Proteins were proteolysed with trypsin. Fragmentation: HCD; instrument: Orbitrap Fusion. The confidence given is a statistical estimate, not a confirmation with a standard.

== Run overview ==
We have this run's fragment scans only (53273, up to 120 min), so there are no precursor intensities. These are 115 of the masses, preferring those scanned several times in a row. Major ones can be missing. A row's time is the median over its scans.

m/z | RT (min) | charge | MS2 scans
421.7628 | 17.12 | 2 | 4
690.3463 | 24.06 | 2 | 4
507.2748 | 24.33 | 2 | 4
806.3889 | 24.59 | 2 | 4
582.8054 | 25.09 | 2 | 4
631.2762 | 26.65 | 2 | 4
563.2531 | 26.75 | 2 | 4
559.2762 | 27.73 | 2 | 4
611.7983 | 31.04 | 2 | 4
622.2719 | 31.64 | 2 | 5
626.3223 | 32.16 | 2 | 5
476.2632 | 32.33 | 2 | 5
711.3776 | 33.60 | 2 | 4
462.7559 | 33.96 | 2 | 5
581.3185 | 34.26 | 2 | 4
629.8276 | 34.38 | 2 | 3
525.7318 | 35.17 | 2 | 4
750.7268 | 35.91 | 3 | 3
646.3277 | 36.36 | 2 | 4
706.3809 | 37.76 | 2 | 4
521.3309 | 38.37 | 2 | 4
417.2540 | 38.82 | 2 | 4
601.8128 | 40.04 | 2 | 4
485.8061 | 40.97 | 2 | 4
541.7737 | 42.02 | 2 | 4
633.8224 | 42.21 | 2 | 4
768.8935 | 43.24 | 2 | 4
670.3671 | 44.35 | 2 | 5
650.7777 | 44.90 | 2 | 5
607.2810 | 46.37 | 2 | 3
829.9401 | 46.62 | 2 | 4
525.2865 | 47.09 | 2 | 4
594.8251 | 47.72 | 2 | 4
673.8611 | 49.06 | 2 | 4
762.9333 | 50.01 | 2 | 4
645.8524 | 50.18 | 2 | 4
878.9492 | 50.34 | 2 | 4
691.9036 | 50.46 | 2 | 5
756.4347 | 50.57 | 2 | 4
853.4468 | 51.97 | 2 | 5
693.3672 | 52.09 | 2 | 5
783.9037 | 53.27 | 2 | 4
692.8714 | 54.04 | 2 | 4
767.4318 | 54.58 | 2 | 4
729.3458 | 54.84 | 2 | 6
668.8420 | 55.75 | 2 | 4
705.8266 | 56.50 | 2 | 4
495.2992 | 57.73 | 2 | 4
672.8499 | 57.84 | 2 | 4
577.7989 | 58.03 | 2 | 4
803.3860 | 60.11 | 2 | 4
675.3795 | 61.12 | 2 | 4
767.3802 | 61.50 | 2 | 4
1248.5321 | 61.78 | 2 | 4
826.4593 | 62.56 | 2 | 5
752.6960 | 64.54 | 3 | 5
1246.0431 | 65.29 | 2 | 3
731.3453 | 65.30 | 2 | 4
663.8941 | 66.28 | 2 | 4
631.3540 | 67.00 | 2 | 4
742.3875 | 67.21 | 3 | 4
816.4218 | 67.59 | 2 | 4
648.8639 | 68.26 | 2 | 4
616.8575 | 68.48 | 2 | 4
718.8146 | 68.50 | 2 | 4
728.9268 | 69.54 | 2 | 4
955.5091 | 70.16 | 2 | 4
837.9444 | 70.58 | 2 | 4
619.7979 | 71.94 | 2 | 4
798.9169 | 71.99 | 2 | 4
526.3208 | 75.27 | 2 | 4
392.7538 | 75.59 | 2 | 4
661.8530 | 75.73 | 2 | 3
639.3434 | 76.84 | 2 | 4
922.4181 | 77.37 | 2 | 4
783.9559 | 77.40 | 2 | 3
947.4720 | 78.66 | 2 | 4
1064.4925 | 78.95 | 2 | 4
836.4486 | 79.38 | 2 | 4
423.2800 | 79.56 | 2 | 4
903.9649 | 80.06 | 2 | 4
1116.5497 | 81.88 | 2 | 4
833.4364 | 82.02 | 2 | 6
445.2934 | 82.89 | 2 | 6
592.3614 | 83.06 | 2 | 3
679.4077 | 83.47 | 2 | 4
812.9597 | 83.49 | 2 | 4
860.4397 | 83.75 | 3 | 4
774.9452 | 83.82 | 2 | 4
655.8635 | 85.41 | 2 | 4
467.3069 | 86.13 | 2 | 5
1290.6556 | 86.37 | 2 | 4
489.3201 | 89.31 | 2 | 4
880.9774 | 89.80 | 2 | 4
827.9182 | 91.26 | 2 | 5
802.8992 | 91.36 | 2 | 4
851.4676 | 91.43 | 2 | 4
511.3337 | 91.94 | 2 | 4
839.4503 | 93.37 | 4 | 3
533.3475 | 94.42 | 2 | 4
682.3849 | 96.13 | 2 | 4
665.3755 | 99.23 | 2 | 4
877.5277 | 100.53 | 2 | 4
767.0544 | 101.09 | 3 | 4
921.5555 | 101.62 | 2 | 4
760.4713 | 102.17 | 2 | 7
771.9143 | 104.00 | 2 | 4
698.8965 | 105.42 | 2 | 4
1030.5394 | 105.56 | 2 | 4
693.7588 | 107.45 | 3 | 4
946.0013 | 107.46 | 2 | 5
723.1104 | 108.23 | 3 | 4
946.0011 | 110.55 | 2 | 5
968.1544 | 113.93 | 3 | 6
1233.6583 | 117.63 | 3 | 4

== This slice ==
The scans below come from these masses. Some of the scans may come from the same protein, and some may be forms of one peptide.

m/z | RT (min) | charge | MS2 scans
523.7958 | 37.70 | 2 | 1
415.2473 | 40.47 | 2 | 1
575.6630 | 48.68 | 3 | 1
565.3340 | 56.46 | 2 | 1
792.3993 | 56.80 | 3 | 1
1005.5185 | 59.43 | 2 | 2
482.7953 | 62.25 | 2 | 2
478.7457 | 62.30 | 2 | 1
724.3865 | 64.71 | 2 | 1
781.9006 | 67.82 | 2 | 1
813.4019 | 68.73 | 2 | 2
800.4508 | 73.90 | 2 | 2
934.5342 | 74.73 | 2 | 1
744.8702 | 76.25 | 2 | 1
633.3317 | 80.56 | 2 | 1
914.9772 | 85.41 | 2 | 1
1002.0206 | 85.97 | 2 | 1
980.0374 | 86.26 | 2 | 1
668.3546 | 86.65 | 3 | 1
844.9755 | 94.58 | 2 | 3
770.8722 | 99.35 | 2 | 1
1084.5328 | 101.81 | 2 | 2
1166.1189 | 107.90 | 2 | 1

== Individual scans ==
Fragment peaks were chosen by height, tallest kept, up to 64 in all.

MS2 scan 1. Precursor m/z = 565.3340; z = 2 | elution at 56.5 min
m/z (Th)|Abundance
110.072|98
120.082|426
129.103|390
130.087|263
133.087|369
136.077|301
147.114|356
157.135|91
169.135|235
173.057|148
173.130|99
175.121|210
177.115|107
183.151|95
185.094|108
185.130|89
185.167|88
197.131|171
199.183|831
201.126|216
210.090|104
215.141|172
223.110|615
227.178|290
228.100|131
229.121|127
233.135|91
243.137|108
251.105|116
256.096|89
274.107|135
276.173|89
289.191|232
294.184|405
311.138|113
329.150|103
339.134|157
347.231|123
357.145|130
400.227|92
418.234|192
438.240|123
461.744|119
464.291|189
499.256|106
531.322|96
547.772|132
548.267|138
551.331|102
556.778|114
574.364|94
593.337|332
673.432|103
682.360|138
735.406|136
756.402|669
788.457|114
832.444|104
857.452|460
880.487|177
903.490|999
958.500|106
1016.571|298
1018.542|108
What it could be:
  ILDDVNLSIK: 99%
Ion assignments: 129.103 [y1-18]; 130.087 [y1-17]; 147.114 [y1]; 199.183 [a2]; 227.178 [b2]; 329.150 [internal-DVN]; 347.231 [y3]; 574.364 [y5]; 673.432 [y6]; 788.457 [y7]; 903.490 [y8]; 1016.571 [y9]

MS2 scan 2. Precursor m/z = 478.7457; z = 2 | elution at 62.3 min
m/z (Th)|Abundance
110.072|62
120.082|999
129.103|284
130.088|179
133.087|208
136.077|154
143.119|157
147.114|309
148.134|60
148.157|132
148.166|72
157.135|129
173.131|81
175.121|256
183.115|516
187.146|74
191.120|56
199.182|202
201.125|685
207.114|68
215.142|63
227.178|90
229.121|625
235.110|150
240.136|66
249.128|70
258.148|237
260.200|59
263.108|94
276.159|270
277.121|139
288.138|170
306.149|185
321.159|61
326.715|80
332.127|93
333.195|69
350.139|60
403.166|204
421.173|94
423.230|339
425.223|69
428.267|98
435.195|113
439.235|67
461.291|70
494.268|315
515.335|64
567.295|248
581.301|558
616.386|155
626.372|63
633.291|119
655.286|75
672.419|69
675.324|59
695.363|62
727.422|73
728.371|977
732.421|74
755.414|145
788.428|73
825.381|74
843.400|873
What it could be:
  LDFSAFEK: 99%
Ion assignments: 120.082 [F immonium]; 129.103 [y1-18]; 130.088 [y1-17]; 147.114 [y1]; 201.125 [a2]; 207.114 [internal-FS-28]; 229.121 [b2]; 235.110 [internal-FS]; 249.128 [internal-FE-28]; 258.148 [y2-18]; 263.108 [internal-DF]; 276.159 [y2]; 277.121 [internal-FE]; 288.138 [internal-FSA-18]; 306.149 [internal-FSA]; 332.127 [internal-DFS-18]; 350.139 [internal-DFS]; 423.230 [y3]; 435.195 [internal-SAFE]; 494.268 [y4]; 581.301 [y5]; 728.371 [y6]; 825.381 [y7-18]; 843.400 [y7]

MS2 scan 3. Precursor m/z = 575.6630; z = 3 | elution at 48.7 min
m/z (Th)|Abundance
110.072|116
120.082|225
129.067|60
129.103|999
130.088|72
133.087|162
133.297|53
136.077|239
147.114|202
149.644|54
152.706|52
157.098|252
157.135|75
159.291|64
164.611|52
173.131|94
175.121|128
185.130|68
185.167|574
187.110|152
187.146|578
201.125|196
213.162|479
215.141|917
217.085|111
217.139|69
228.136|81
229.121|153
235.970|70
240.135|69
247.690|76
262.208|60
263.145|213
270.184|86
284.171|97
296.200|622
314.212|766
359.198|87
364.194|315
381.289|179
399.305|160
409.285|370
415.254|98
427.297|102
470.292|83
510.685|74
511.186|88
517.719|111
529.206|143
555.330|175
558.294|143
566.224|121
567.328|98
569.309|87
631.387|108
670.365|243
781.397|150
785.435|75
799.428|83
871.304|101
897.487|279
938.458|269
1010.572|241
What it could be:
  GVGSLTTVIVQN[Deamidated]GTLHK: 90%
Ion assignments: 110.072 [H immonium]; 129.103 [a2]; 130.088 [y1-17]; 147.114 [y1]; 157.098 [b2]; 284.171 [y2]; 296.200 [internal-TVI-18]; 314.212 [internal-TVI]; 359.198 [internal-GSLT]; 555.330 [y5]; 670.365 [y6]; 781.397 [y7-17]; 897.487 [y8]; 1010.572 [y9]

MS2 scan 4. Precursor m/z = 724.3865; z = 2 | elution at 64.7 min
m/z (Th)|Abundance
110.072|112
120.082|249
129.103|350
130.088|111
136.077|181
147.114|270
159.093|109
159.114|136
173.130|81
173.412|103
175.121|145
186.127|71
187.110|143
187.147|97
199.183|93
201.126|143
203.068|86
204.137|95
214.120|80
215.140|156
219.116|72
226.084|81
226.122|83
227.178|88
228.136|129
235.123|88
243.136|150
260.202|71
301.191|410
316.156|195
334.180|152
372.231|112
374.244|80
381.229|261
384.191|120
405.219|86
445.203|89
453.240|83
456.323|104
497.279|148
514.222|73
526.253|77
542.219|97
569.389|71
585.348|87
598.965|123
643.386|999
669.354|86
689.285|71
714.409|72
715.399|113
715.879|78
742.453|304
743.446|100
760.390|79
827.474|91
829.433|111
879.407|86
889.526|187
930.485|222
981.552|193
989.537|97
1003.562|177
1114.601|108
What it could be:
  SDLENFVPTANIK: 99%
Ion assignments: 120.082 [F immonium]; 129.103 [y1-18]; 130.088 [y1-17]; 147.114 [y1]; 203.068 [b2]; 260.202 [y2]; 316.156 [b3]; 374.244 [y3]; 384.191 [internal-PTAN]; 445.203 [b4]; 497.279 [internal-PTANI]; 542.219 [b5-17]; 643.386 [y6]; 689.285 [b6-17]; 715.879 [precursor-17(2+)]; 742.453 [y7]; 889.526 [y8]; 1003.562 [y9]; 1114.601 [y10-18]

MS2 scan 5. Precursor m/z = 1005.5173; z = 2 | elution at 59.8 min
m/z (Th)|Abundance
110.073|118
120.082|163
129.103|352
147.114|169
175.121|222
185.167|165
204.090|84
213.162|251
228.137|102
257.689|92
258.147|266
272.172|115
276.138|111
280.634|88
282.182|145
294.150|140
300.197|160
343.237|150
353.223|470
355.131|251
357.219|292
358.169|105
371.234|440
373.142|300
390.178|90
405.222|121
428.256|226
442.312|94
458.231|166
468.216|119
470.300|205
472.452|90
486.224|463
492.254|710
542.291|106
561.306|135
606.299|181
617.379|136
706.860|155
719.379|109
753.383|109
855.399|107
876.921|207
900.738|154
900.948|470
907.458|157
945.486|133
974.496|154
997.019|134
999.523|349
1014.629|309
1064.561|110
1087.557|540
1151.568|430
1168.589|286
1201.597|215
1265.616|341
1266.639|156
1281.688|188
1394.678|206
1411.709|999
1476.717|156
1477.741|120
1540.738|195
What it could be:
  VISAVFQNPM[Oxidation]STLNPTM[Oxidation]K: 99%
Ion assignments: 120.082 [F immonium]; 129.103 [y1-18]; 147.114 [y1]; 185.167 [a2]; 213.162 [b2]; 258.147 [internal-SAV]; 276.138 [y2-18]; 282.182 [b3-18]; 294.150 [y2]; 300.197 [b3]; 343.237 [a4]; 353.223 [b4-18]; 371.234 [b4]; 428.256 [y4-64]; 470.300 [b5]; 492.254 [y4]; 606.299 [y5]; 617.379 [b6]; 719.379 [y6]; 907.458 [y8]; 997.019 [precursor-17(2+)]; 1087.557 [y10-64]; 1151.568 [y10]; 1201.597 [y11-64]; 1265.616 [y11]; 1540.738 [y13]

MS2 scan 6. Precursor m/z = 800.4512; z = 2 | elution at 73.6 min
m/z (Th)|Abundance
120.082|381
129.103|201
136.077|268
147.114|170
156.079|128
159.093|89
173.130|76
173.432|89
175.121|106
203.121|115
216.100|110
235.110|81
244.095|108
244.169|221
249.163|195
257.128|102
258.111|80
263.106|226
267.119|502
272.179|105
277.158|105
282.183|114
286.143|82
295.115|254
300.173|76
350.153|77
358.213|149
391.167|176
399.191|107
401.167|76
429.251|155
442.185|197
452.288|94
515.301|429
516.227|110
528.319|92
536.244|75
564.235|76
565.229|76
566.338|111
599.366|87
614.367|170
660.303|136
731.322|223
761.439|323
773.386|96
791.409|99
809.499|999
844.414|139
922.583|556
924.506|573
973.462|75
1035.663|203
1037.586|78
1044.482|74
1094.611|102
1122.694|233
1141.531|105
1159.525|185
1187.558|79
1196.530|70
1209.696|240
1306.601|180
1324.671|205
What it could be:
  FDQSSILPIAVANPK: 99%
Ion assignments: 120.082 [F immonium]; 129.103 [y1-18]; 147.114 [y1]; 235.110 [a2]; 244.169 [y2]; 263.106 [b2]; 282.183 [internal-PIA]; 358.213 [y3]; 391.167 [b3]; 429.251 [y4]; 528.319 [y5]; 565.229 [b5]; 566.338 [internal-PIAVAN]; 599.366 [y6]; 660.303 [b6-18]; 773.386 [b7-18]; 791.409 [b7]; 809.499 [y8]; 922.583 [y9]; 1035.663 [y10]; 1122.694 [y11]

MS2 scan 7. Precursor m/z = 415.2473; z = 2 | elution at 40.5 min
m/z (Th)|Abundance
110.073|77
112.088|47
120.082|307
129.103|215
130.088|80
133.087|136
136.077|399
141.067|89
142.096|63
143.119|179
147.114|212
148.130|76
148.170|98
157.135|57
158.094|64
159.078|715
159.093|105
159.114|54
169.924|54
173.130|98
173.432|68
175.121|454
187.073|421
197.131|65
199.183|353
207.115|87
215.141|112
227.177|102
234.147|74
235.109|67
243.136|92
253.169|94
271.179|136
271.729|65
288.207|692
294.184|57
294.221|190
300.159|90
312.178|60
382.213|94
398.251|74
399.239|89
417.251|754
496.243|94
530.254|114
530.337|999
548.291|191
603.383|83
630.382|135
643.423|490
What it could be:
  DALIELR: 99%
Ion assignments: 112.088 [R-17 immonium]; 158.094 [y1-17]; 159.078 [a2]; 175.121 [y1]; 187.073 [b2]; 199.183 [internal-LI-28]; 215.141 [internal-IE-28]; 227.177 [internal-LI]; 243.136 [internal-IE]; 271.179 [y2-17]; 288.207 [y2]; 300.159 [b3]; 399.239 [y3-18]; 417.251 [y3]; 530.337 [y4]; 643.423 [y5]

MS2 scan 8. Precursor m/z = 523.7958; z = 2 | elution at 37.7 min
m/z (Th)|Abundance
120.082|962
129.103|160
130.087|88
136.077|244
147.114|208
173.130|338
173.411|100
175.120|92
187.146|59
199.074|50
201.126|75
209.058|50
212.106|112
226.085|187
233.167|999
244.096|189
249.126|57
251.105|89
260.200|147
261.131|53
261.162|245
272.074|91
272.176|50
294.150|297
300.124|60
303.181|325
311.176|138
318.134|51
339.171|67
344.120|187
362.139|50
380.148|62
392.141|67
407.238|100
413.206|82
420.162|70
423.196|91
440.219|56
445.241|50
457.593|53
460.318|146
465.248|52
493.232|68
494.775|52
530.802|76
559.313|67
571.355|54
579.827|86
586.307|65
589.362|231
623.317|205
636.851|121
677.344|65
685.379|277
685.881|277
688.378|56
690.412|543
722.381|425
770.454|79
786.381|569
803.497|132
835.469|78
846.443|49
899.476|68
What it could be:
  ENLTESLLK: 99%
Ion assignments: 129.103 [y1-18]; 130.087 [y1-17]; 147.114 [y1]; 226.085 [b2-18]; 244.096 [b2]; 260.200 [y2]; 339.171 [b3-18]; 440.219 [b4-18]; 460.318 [y4]; 571.355 [y5-18]; 589.362 [y5]; 690.412 [y6]; 803.497 [y7]

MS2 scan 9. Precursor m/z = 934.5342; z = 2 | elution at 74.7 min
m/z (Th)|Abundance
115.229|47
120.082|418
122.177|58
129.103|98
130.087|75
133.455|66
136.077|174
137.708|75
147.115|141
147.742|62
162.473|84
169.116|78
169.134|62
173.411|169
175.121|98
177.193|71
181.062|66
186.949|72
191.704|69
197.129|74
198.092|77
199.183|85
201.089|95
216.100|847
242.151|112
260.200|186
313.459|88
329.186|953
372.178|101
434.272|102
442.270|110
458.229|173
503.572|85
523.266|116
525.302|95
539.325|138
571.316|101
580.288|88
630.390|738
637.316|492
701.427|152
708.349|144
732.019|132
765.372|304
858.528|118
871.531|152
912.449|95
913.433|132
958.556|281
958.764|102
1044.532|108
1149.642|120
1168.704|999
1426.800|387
What it could be:
  SQLIEEPISGLAPVTVSK: 99%
Ion assignments: 129.103 [y1-18]; 130.087 [y1-17]; 147.115 [y1]; 169.134 [internal-PV-28]; 197.129 [internal-PV]; 198.092 [b2-18]; 216.100 [b2]; 242.151 [internal-QL]; 329.186 [b3]; 372.178 [internal-IEE]; 442.270 [b4]; 539.325 [internal-PISGLA]; 571.316 [b5]; 630.390 [y6]; 701.427 [y7]; 871.531 [y9]; 1168.704 [y12]; 1426.800 [y14]

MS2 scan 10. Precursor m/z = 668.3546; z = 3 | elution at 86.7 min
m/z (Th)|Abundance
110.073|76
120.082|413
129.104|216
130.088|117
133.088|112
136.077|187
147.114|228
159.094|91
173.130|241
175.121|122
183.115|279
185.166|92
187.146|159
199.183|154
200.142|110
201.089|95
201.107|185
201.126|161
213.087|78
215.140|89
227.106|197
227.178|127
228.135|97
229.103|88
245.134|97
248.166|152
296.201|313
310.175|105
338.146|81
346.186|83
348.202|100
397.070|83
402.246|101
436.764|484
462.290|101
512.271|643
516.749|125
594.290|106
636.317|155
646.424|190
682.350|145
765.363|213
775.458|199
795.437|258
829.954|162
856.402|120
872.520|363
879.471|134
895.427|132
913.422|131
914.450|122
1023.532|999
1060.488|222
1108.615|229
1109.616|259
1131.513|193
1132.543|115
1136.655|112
What it could be:
  AEFEHIEGFAPELATLTK: 90%
Ion assignments: 110.073 [H immonium]; 120.082 [F immonium]; 129.104 [y1-18]; 130.088 [y1-17]; 147.114 [y1]; 201.089 [b2]; 248.166 [y2]; 436.764 [y8(2+)]; 462.290 [y4]; 646.424 [y6]; 775.458 [y7]; 856.402 [b7]; 872.520 [y8]; 913.422 [b8]; 1060.488 [b9]; 1131.513 [b10]

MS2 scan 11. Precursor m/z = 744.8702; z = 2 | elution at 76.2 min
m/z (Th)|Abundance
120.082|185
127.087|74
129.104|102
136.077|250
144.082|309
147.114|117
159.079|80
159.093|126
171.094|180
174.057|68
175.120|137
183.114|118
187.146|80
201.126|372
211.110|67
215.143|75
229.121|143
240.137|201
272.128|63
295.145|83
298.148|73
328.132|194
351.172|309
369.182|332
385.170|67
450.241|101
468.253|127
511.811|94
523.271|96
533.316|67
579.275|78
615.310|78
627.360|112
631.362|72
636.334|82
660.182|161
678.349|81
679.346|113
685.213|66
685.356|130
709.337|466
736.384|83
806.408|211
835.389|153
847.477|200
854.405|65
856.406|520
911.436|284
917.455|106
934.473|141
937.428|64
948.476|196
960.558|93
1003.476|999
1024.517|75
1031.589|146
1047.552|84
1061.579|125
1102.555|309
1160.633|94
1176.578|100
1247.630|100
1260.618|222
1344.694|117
What it could be:
  EVGTVFFGENFSR: 99%
Ion assignments: 120.082 [F immonium]; 175.120 [y1]; 201.126 [a2]; 211.110 [b2-18]; 229.121 [b2]; 369.182 [b4-18]; 468.253 [b5-18]; 523.271 [y4]; 709.337 [y6]; 856.406 [y7]; 1003.476 [y8]; 1102.555 [y9]; 1260.618 [y11]

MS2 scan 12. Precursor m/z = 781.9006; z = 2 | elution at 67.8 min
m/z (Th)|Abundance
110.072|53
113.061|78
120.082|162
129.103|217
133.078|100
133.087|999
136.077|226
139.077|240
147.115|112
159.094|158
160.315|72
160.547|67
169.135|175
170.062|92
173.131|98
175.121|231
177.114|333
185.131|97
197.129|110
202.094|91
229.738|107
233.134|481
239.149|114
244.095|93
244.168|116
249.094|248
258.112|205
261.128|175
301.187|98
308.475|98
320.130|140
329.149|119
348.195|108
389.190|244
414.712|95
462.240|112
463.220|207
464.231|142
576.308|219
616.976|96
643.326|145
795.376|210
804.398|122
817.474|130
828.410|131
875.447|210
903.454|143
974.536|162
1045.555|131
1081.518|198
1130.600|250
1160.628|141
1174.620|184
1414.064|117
What it could be:
  M[Oxidation]IQEAVDALIDNSK: 99%
Ion assignments: 129.103 [y1-18]; 147.115 [y1]; 233.134 [a2]; 261.128 [b2]; 329.149 [internal-QEA]; 348.195 [y3]; 389.190 [b3]; 463.220 [y4]; 576.308 [y5]; 643.326 [y12-17(2+)]; 875.447 [y8]; 974.536 [y9]; 1045.555 [y10]; 1174.620 [y11]

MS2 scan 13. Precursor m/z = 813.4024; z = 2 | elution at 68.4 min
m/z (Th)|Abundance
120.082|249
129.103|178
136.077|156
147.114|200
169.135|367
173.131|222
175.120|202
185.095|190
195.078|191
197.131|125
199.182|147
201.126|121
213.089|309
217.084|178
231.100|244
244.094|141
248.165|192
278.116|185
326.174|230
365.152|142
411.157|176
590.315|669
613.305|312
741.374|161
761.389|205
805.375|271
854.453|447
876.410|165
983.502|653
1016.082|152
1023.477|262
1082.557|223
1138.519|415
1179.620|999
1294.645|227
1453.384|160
What it could be:
  ETTDPVELQSFMTK: 99%
Ion assignments: 120.082 [F immonium]; 129.103 [y1-18]; 147.114 [y1]; 169.135 [internal-PV-28]; 197.131 [internal-PV]; 213.089 [b2-18]; 217.084 [internal-TD]; 231.100 [b2]; 248.165 [y2]; 326.174 [internal-PVE]; 590.315 [y10(2+)]; 613.305 [y5]; 741.374 [y6]; 854.453 [y7]; 983.502 [y8]; 1082.557 [y9]; 1179.620 [y10]; 1294.645 [y11]

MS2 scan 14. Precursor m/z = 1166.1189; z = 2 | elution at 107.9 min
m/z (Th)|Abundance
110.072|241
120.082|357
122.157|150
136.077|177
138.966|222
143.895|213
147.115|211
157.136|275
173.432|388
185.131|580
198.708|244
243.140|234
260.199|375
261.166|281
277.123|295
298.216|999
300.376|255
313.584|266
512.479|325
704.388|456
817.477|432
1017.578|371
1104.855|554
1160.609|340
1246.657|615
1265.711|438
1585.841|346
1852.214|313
What it could be:
  AIIFEDGPELNDSIIEDSLIK: 90%
Ion assignments: 120.082 [F immonium]; 147.115 [y1]; 157.136 [a2]; 185.131 [b2]; 260.199 [y2]; 298.216 [b3]; 704.388 [y6]; 817.477 [y7]; 1017.578 [y9]; 1246.657 [y11]; 1585.841 [y14]

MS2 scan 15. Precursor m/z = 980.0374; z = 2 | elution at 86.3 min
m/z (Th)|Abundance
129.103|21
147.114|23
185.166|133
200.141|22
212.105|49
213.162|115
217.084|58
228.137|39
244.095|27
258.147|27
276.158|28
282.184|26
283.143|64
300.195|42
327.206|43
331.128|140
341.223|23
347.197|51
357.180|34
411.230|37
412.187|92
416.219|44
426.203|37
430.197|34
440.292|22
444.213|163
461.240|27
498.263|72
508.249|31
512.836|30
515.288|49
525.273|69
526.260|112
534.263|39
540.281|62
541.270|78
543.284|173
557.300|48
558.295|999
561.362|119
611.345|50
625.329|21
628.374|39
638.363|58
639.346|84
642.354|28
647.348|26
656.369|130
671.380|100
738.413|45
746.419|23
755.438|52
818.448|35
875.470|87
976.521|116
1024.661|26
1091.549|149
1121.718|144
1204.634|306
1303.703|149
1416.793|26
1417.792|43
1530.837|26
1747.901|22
What it could be:
  IVSENLVLDTGFIPNAEK: 99%
Ion assignments: 129.103 [y1-18]; 147.114 [y1]; 185.166 [a2]; 200.141 [internal-NL-28]; 212.105 [internal-PN]; 213.162 [b2]; 217.084 [internal-SE]; 228.137 [internal-NL]; 244.095 [internal-EN]; 258.147 [y2-18]; 276.158 [y2]; 282.184 [b3-18]; 283.143 [internal-PNA]; 300.195 [b3]; 327.206 [internal-NLV]; 331.128 [internal-SEN]; 347.197 [y3]; 357.180 [internal-ENL]; 411.230 [b4-18]; 412.187 [internal-PNAE]; 430.197 [internal-VSEN]; 440.292 [internal-NLVL]; 444.213 [y4-17]; 461.240 [y4]; 515.288 [a5]; 525.273 [b5-18]; 526.260 [b5-17]; 540.281 [y5-18]; 541.270 [y5-17]; 543.284 [b5]; 558.295 [y5]; 628.374 [a6]; 638.363 [b6-18]; 639.346 [b6-17]; 656.369 [b6]; 671.380 [y6]; 738.413 [b7-17]; 755.438 [b7]; 818.448 [y7]; 875.470 [y8]; 976.521 [y9]; 1091.549 [y10]; 1204.634 [y11]; 1303.703 [y12]; 1416.793 [y13]; 1417.792 [y13 13C]; 1530.837 [y14]

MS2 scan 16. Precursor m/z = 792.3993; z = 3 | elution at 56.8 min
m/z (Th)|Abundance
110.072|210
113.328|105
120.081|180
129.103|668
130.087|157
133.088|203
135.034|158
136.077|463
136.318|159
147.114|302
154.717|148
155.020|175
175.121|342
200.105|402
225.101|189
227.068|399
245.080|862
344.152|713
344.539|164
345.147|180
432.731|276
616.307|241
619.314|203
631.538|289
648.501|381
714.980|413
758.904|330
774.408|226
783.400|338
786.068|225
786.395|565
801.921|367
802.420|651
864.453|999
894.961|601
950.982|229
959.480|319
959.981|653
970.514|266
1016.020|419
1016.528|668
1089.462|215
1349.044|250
What it could be:
  EDVLEWSHGEVTKPETINYK with an M+1 precursor: 90%
Ion assignments: 110.072 [H immonium]; 129.103 [y1-18]; 130.087 [y1-17]; 136.077 [Y immonium]; 147.114 [y1]; 225.101 [internal-SH]; 227.068 [b2-18]; 245.080 [b2]; 344.152 [b3]; 432.731 [y7(2+)]; 786.068 [precursor-18(3+)]; 786.395 [precursor-17(3+)]; 801.921 [y14(2+)]; 802.420 [y14(2+) 13C]; 864.453 [y7]; 894.961 [y15(2+)]; 959.480 [y16(2+)]; 959.981 [y16(2+) 13C]; 1016.020 [y17(2+)]; 1016.528 [y17(2+) 13C]

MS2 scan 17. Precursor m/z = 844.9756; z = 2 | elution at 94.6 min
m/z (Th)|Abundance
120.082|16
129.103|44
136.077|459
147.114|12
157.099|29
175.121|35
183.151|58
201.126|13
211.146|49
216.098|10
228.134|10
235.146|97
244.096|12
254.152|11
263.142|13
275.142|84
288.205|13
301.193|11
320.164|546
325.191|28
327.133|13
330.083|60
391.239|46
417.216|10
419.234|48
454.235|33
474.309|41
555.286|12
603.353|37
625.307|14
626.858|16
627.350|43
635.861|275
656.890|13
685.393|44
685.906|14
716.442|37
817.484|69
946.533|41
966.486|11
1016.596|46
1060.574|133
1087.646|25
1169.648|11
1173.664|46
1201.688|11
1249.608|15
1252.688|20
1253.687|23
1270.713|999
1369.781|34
What it could be:
  GVYVPLNETIESVIR: 99%
Ion assignments: 129.103 [a2]; 136.077 [Y immonium]; 157.099 [b2]; 175.121 [y1]; 183.151 [internal-PL-28]; 211.146 [internal-PL]; 216.098 [internal-NE-28]; 228.134 [internal-LN]; 235.146 [internal-VY-28]; 244.096 [internal-NE]; 263.142 [internal-VY]; 288.205 [y2]; 320.164 [b3]; 325.191 [internal-PLN]; 391.239 [a4]; 419.234 [b4]; 454.235 [internal-PLNE]; 474.309 [y4]; 555.286 [internal-PLNET]; 603.353 [y5]; 626.858 [y11-18(2+)]; 627.350 [y11-17(2+)]; 635.861 [y11(2+)]; 685.393 [y12(2+)]; 716.442 [y6]; 817.484 [y7]; 946.533 [y8]; 1060.574 [y9]; 1173.664 [y10]; 1253.687 [y11-17]; 1270.713 [y11]; 1369.781 [y12]

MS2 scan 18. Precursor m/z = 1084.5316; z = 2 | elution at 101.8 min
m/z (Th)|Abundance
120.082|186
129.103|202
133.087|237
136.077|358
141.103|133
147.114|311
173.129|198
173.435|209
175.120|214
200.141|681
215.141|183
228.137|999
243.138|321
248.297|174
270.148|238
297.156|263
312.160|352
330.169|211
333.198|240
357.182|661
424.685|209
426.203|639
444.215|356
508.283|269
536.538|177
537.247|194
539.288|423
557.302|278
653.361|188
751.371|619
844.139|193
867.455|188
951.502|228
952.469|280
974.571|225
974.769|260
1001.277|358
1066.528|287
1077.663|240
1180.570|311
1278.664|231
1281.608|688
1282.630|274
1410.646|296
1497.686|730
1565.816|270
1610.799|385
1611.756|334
What it could be:
  NLESLLSETNDSINEDFVK with an M+1 precursor: 90%
Ion assignments: 120.082 [F immonium]; 129.103 [y1-18]; 147.114 [y1]; 200.141 [a2]; 215.141 [internal-LE-28]; 228.137 [b2]; 243.138 [internal-LE]; 312.160 [internal-LES-18]; 330.169 [internal-LES]; 357.182 [b3]; 426.203 [b4-18]; 444.215 [b4]; 508.283 [y4]; 539.288 [b5-18]; 557.302 [b5]; 653.361 [b6-17]; 751.371 [y6]; 951.502 [y8]; 1066.528 [y9]; 1180.570 [y10]; 1281.608 [y11]; 1410.646 [y12]; 1497.686 [y13]; 1610.799 [y14]

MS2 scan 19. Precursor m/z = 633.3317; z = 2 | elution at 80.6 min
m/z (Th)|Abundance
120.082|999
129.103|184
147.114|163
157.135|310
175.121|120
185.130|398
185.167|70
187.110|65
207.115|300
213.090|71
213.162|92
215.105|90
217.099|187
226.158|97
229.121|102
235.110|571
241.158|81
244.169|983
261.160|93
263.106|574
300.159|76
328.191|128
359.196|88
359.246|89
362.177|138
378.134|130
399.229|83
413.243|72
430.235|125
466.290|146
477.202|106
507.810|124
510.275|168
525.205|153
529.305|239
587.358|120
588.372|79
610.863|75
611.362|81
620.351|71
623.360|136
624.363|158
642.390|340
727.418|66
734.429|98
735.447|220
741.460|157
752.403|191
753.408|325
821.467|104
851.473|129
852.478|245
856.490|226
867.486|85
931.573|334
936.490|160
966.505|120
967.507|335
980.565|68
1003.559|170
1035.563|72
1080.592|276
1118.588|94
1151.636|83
What it could be:
  FDFDVIVADPK: 99%
Ion assignments: 120.082 [F immonium]; 129.103 [y1-18]; 147.114 [y1]; 185.167 [internal-VI-28]; 187.110 [internal-DV-28]; 213.090 [internal-DP]; 213.162 [internal-VI]; 215.105 [internal-DV]; 226.158 [y2-18]; 235.110 [a2]; 244.169 [y2]; 263.106 [b2]; 328.191 [internal-DVI]; 359.196 [y3]; 362.177 [internal-FDV]; 378.134 [internal-DFD]; 399.229 [internal-IVAD]; 430.235 [y4]; 477.202 [internal-DFDV]; 525.205 [b4]; 529.305 [y5]; 642.390 [y6]; 741.460 [y7]; 856.490 [y8]; 1003.559 [y9]; 1118.588 [y10]
Further peaks fit a co-eluting peptide: LALDVEIATYR, 2+, precursor 632.36. Ions: 175.121 [y1]; 185.130 [b2]; 413.243 [b4]; 510.275 [y4]; 623.360 [y5]; 752.403 [y6]; 851.473 [y7]; 966.505 [y8]

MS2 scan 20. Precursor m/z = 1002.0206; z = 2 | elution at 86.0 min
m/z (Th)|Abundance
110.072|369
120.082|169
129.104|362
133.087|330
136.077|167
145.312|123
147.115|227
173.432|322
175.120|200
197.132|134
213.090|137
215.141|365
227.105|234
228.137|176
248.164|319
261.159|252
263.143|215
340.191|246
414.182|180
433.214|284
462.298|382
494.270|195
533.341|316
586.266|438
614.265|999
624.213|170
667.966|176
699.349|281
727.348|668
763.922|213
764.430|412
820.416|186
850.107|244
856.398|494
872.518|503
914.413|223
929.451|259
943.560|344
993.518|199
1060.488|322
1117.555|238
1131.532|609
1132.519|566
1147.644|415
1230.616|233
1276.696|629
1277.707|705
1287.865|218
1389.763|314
The same neutral mass as scan 10, at another charge. The peaks in common include scan 10's b7, b9, b10, y1, y2, y4 and y8.
What it could be:
  AEFEHIEGFAPELATLTK: 99%
Ion assignments: 110.072 [H immonium]; 120.082 [F immonium]; 129.104 [y1-18]; 147.115 [y1]; 197.132 [internal-TL-18]; 215.141 [internal-TL]; 227.105 [internal-PE]; 248.164 [y2]; 340.191 [internal-PEL]; 414.182 [internal-FEH]; 462.298 [y4]; 533.341 [y5]; 586.266 [a5]; 614.265 [b5]; 727.348 [b6]; 763.922 [y14(2+)]; 856.398 [b7]; 872.518 [y8]; 943.560 [y9]; 993.518 [precursor-17(2+)]; 1060.488 [b9]; 1131.532 [b10]; 1147.644 [y11]; 1276.696 [y12]; 1277.707 [y12 13C]; 1389.763 [y13]

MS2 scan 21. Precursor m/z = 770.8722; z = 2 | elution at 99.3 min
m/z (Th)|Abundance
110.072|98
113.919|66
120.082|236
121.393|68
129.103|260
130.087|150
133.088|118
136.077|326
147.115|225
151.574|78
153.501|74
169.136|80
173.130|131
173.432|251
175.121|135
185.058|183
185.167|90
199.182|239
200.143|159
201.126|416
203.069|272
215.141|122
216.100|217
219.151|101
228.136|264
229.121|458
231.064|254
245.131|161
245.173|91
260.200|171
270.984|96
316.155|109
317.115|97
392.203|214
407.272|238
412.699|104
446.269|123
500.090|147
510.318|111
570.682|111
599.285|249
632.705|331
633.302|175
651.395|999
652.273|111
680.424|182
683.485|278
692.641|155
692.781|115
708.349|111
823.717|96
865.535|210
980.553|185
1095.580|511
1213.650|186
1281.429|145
What it could be:
  DDSQDDTLPFFLK: 99%
Ion assignments: 120.082 [F immonium]; 129.103 [y1-18]; 130.087 [y1-17]; 147.115 [y1]; 203.069 [a2]; 231.064 [b2]; 260.200 [y2]; 392.203 [internal-PFF]; 407.272 [y3]; 651.395 [y5]; 865.535 [y7]; 980.553 [y8]; 1095.580 [y9]

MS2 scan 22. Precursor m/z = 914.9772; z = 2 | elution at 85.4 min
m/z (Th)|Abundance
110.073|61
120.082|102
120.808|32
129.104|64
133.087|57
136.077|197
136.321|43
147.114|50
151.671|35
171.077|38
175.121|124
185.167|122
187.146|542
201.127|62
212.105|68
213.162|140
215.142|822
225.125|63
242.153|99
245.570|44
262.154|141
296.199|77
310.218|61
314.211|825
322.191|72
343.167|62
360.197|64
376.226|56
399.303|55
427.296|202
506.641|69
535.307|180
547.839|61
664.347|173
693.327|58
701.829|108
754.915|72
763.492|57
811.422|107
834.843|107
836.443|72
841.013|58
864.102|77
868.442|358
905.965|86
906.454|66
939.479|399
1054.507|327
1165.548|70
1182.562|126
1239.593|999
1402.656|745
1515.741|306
What it could be:
  TIVLYGQDAGFEGGVFR: 99%
Ion assignments: 120.082 [F immonium]; 136.077 [Y immonium]; 175.121 [y1]; 185.167 [internal-IV-28]; 187.146 [a2]; 213.162 [internal-IV]; 215.142 [b2]; 296.199 [b3-18]; 314.211 [b3]; 322.191 [y2]; 343.167 [internal-EGGV]; 376.226 [internal-VLY]; 399.303 [a4]; 427.296 [b4]; 535.307 [y5]; 664.347 [y6]; 701.829 [y13(2+)]; 811.422 [y7]; 868.442 [y8]; 905.965 [precursor-18(2+)]; 906.454 [precursor-17(2+)]; 939.479 [y9]; 1054.507 [y10]; 1165.548 [y11-17]; 1182.562 [y11]; 1239.593 [y12]; 1402.656 [y13]; 1515.741 [y14]

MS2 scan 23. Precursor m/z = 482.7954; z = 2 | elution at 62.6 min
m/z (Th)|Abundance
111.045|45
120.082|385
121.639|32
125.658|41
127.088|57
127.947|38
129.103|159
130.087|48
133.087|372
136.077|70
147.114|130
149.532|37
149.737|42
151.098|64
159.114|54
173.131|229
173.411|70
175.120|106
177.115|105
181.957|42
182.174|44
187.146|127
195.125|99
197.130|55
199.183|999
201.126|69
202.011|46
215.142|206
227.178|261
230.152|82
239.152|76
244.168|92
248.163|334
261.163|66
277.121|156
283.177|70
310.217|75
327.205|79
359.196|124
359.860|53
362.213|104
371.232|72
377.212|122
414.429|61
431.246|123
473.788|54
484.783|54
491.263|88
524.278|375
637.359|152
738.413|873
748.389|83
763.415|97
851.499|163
What it could be:
  LLTLFETK: 99%
Ion assignments: 120.082 [F immonium]; 129.103 [y1-18]; 130.087 [y1-17]; 147.114 [y1]; 187.146 [internal-LT-28]; 197.130 [internal-LT-18]; 199.183 [a2]; 215.142 [internal-LT]; 227.178 [b2]; 230.152 [y2-18]; 248.163 [y2]; 261.163 [internal-LF]; 277.121 [internal-FE]; 310.217 [b3-18]; 359.196 [y3-18]; 362.213 [internal-TLF]; 377.212 [y3]; 473.788 [precursor-18(2+)]; 524.278 [y4]; 637.359 [y5]; 738.413 [y6]; 851.499 [y7]

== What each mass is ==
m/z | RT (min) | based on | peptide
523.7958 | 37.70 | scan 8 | ENLTESLLK
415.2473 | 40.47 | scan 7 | DALIELR
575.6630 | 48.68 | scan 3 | GVGSLTTVIVQN[Deamidated]GTLHK
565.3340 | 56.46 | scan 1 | ILDDVNLSIK
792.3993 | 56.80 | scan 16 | EDVLEWSHGEVTKPETINYK with an M+1 precursor
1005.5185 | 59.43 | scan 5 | VISAVFQNPM[Oxidation]STLNPTM[Oxidation]K
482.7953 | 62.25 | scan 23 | LLTLFETK
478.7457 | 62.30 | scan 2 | LDFSAFEK
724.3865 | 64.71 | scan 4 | SDLENFVPTANIK
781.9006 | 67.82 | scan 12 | M[Oxidation]IQEAVDALIDNSK
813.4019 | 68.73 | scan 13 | ETTDPVELQSFMTK
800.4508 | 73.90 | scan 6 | FDQSSILPIAVANPK
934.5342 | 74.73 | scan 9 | SQLIEEPISGLAPVTVSK
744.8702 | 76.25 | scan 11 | EVGTVFFGENFSR
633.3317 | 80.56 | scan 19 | FDFDVIVADPK
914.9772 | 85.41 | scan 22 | TIVLYGQDAGFEGGVFR
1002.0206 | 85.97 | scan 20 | AEFEHIEGFAPELATLTK
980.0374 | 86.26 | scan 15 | IVSENLVLDTGFIPNAEK
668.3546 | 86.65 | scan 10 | AEFEHIEGFAPELATLTK
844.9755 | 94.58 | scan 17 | GVYVPLNETIESVIR
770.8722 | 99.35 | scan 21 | DDSQDDTLPFFLK
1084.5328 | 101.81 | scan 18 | NLESLLSETNDSINEDFVK with an M+1 precursor
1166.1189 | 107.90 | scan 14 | AIIFEDGPELNDSIIEDSLIK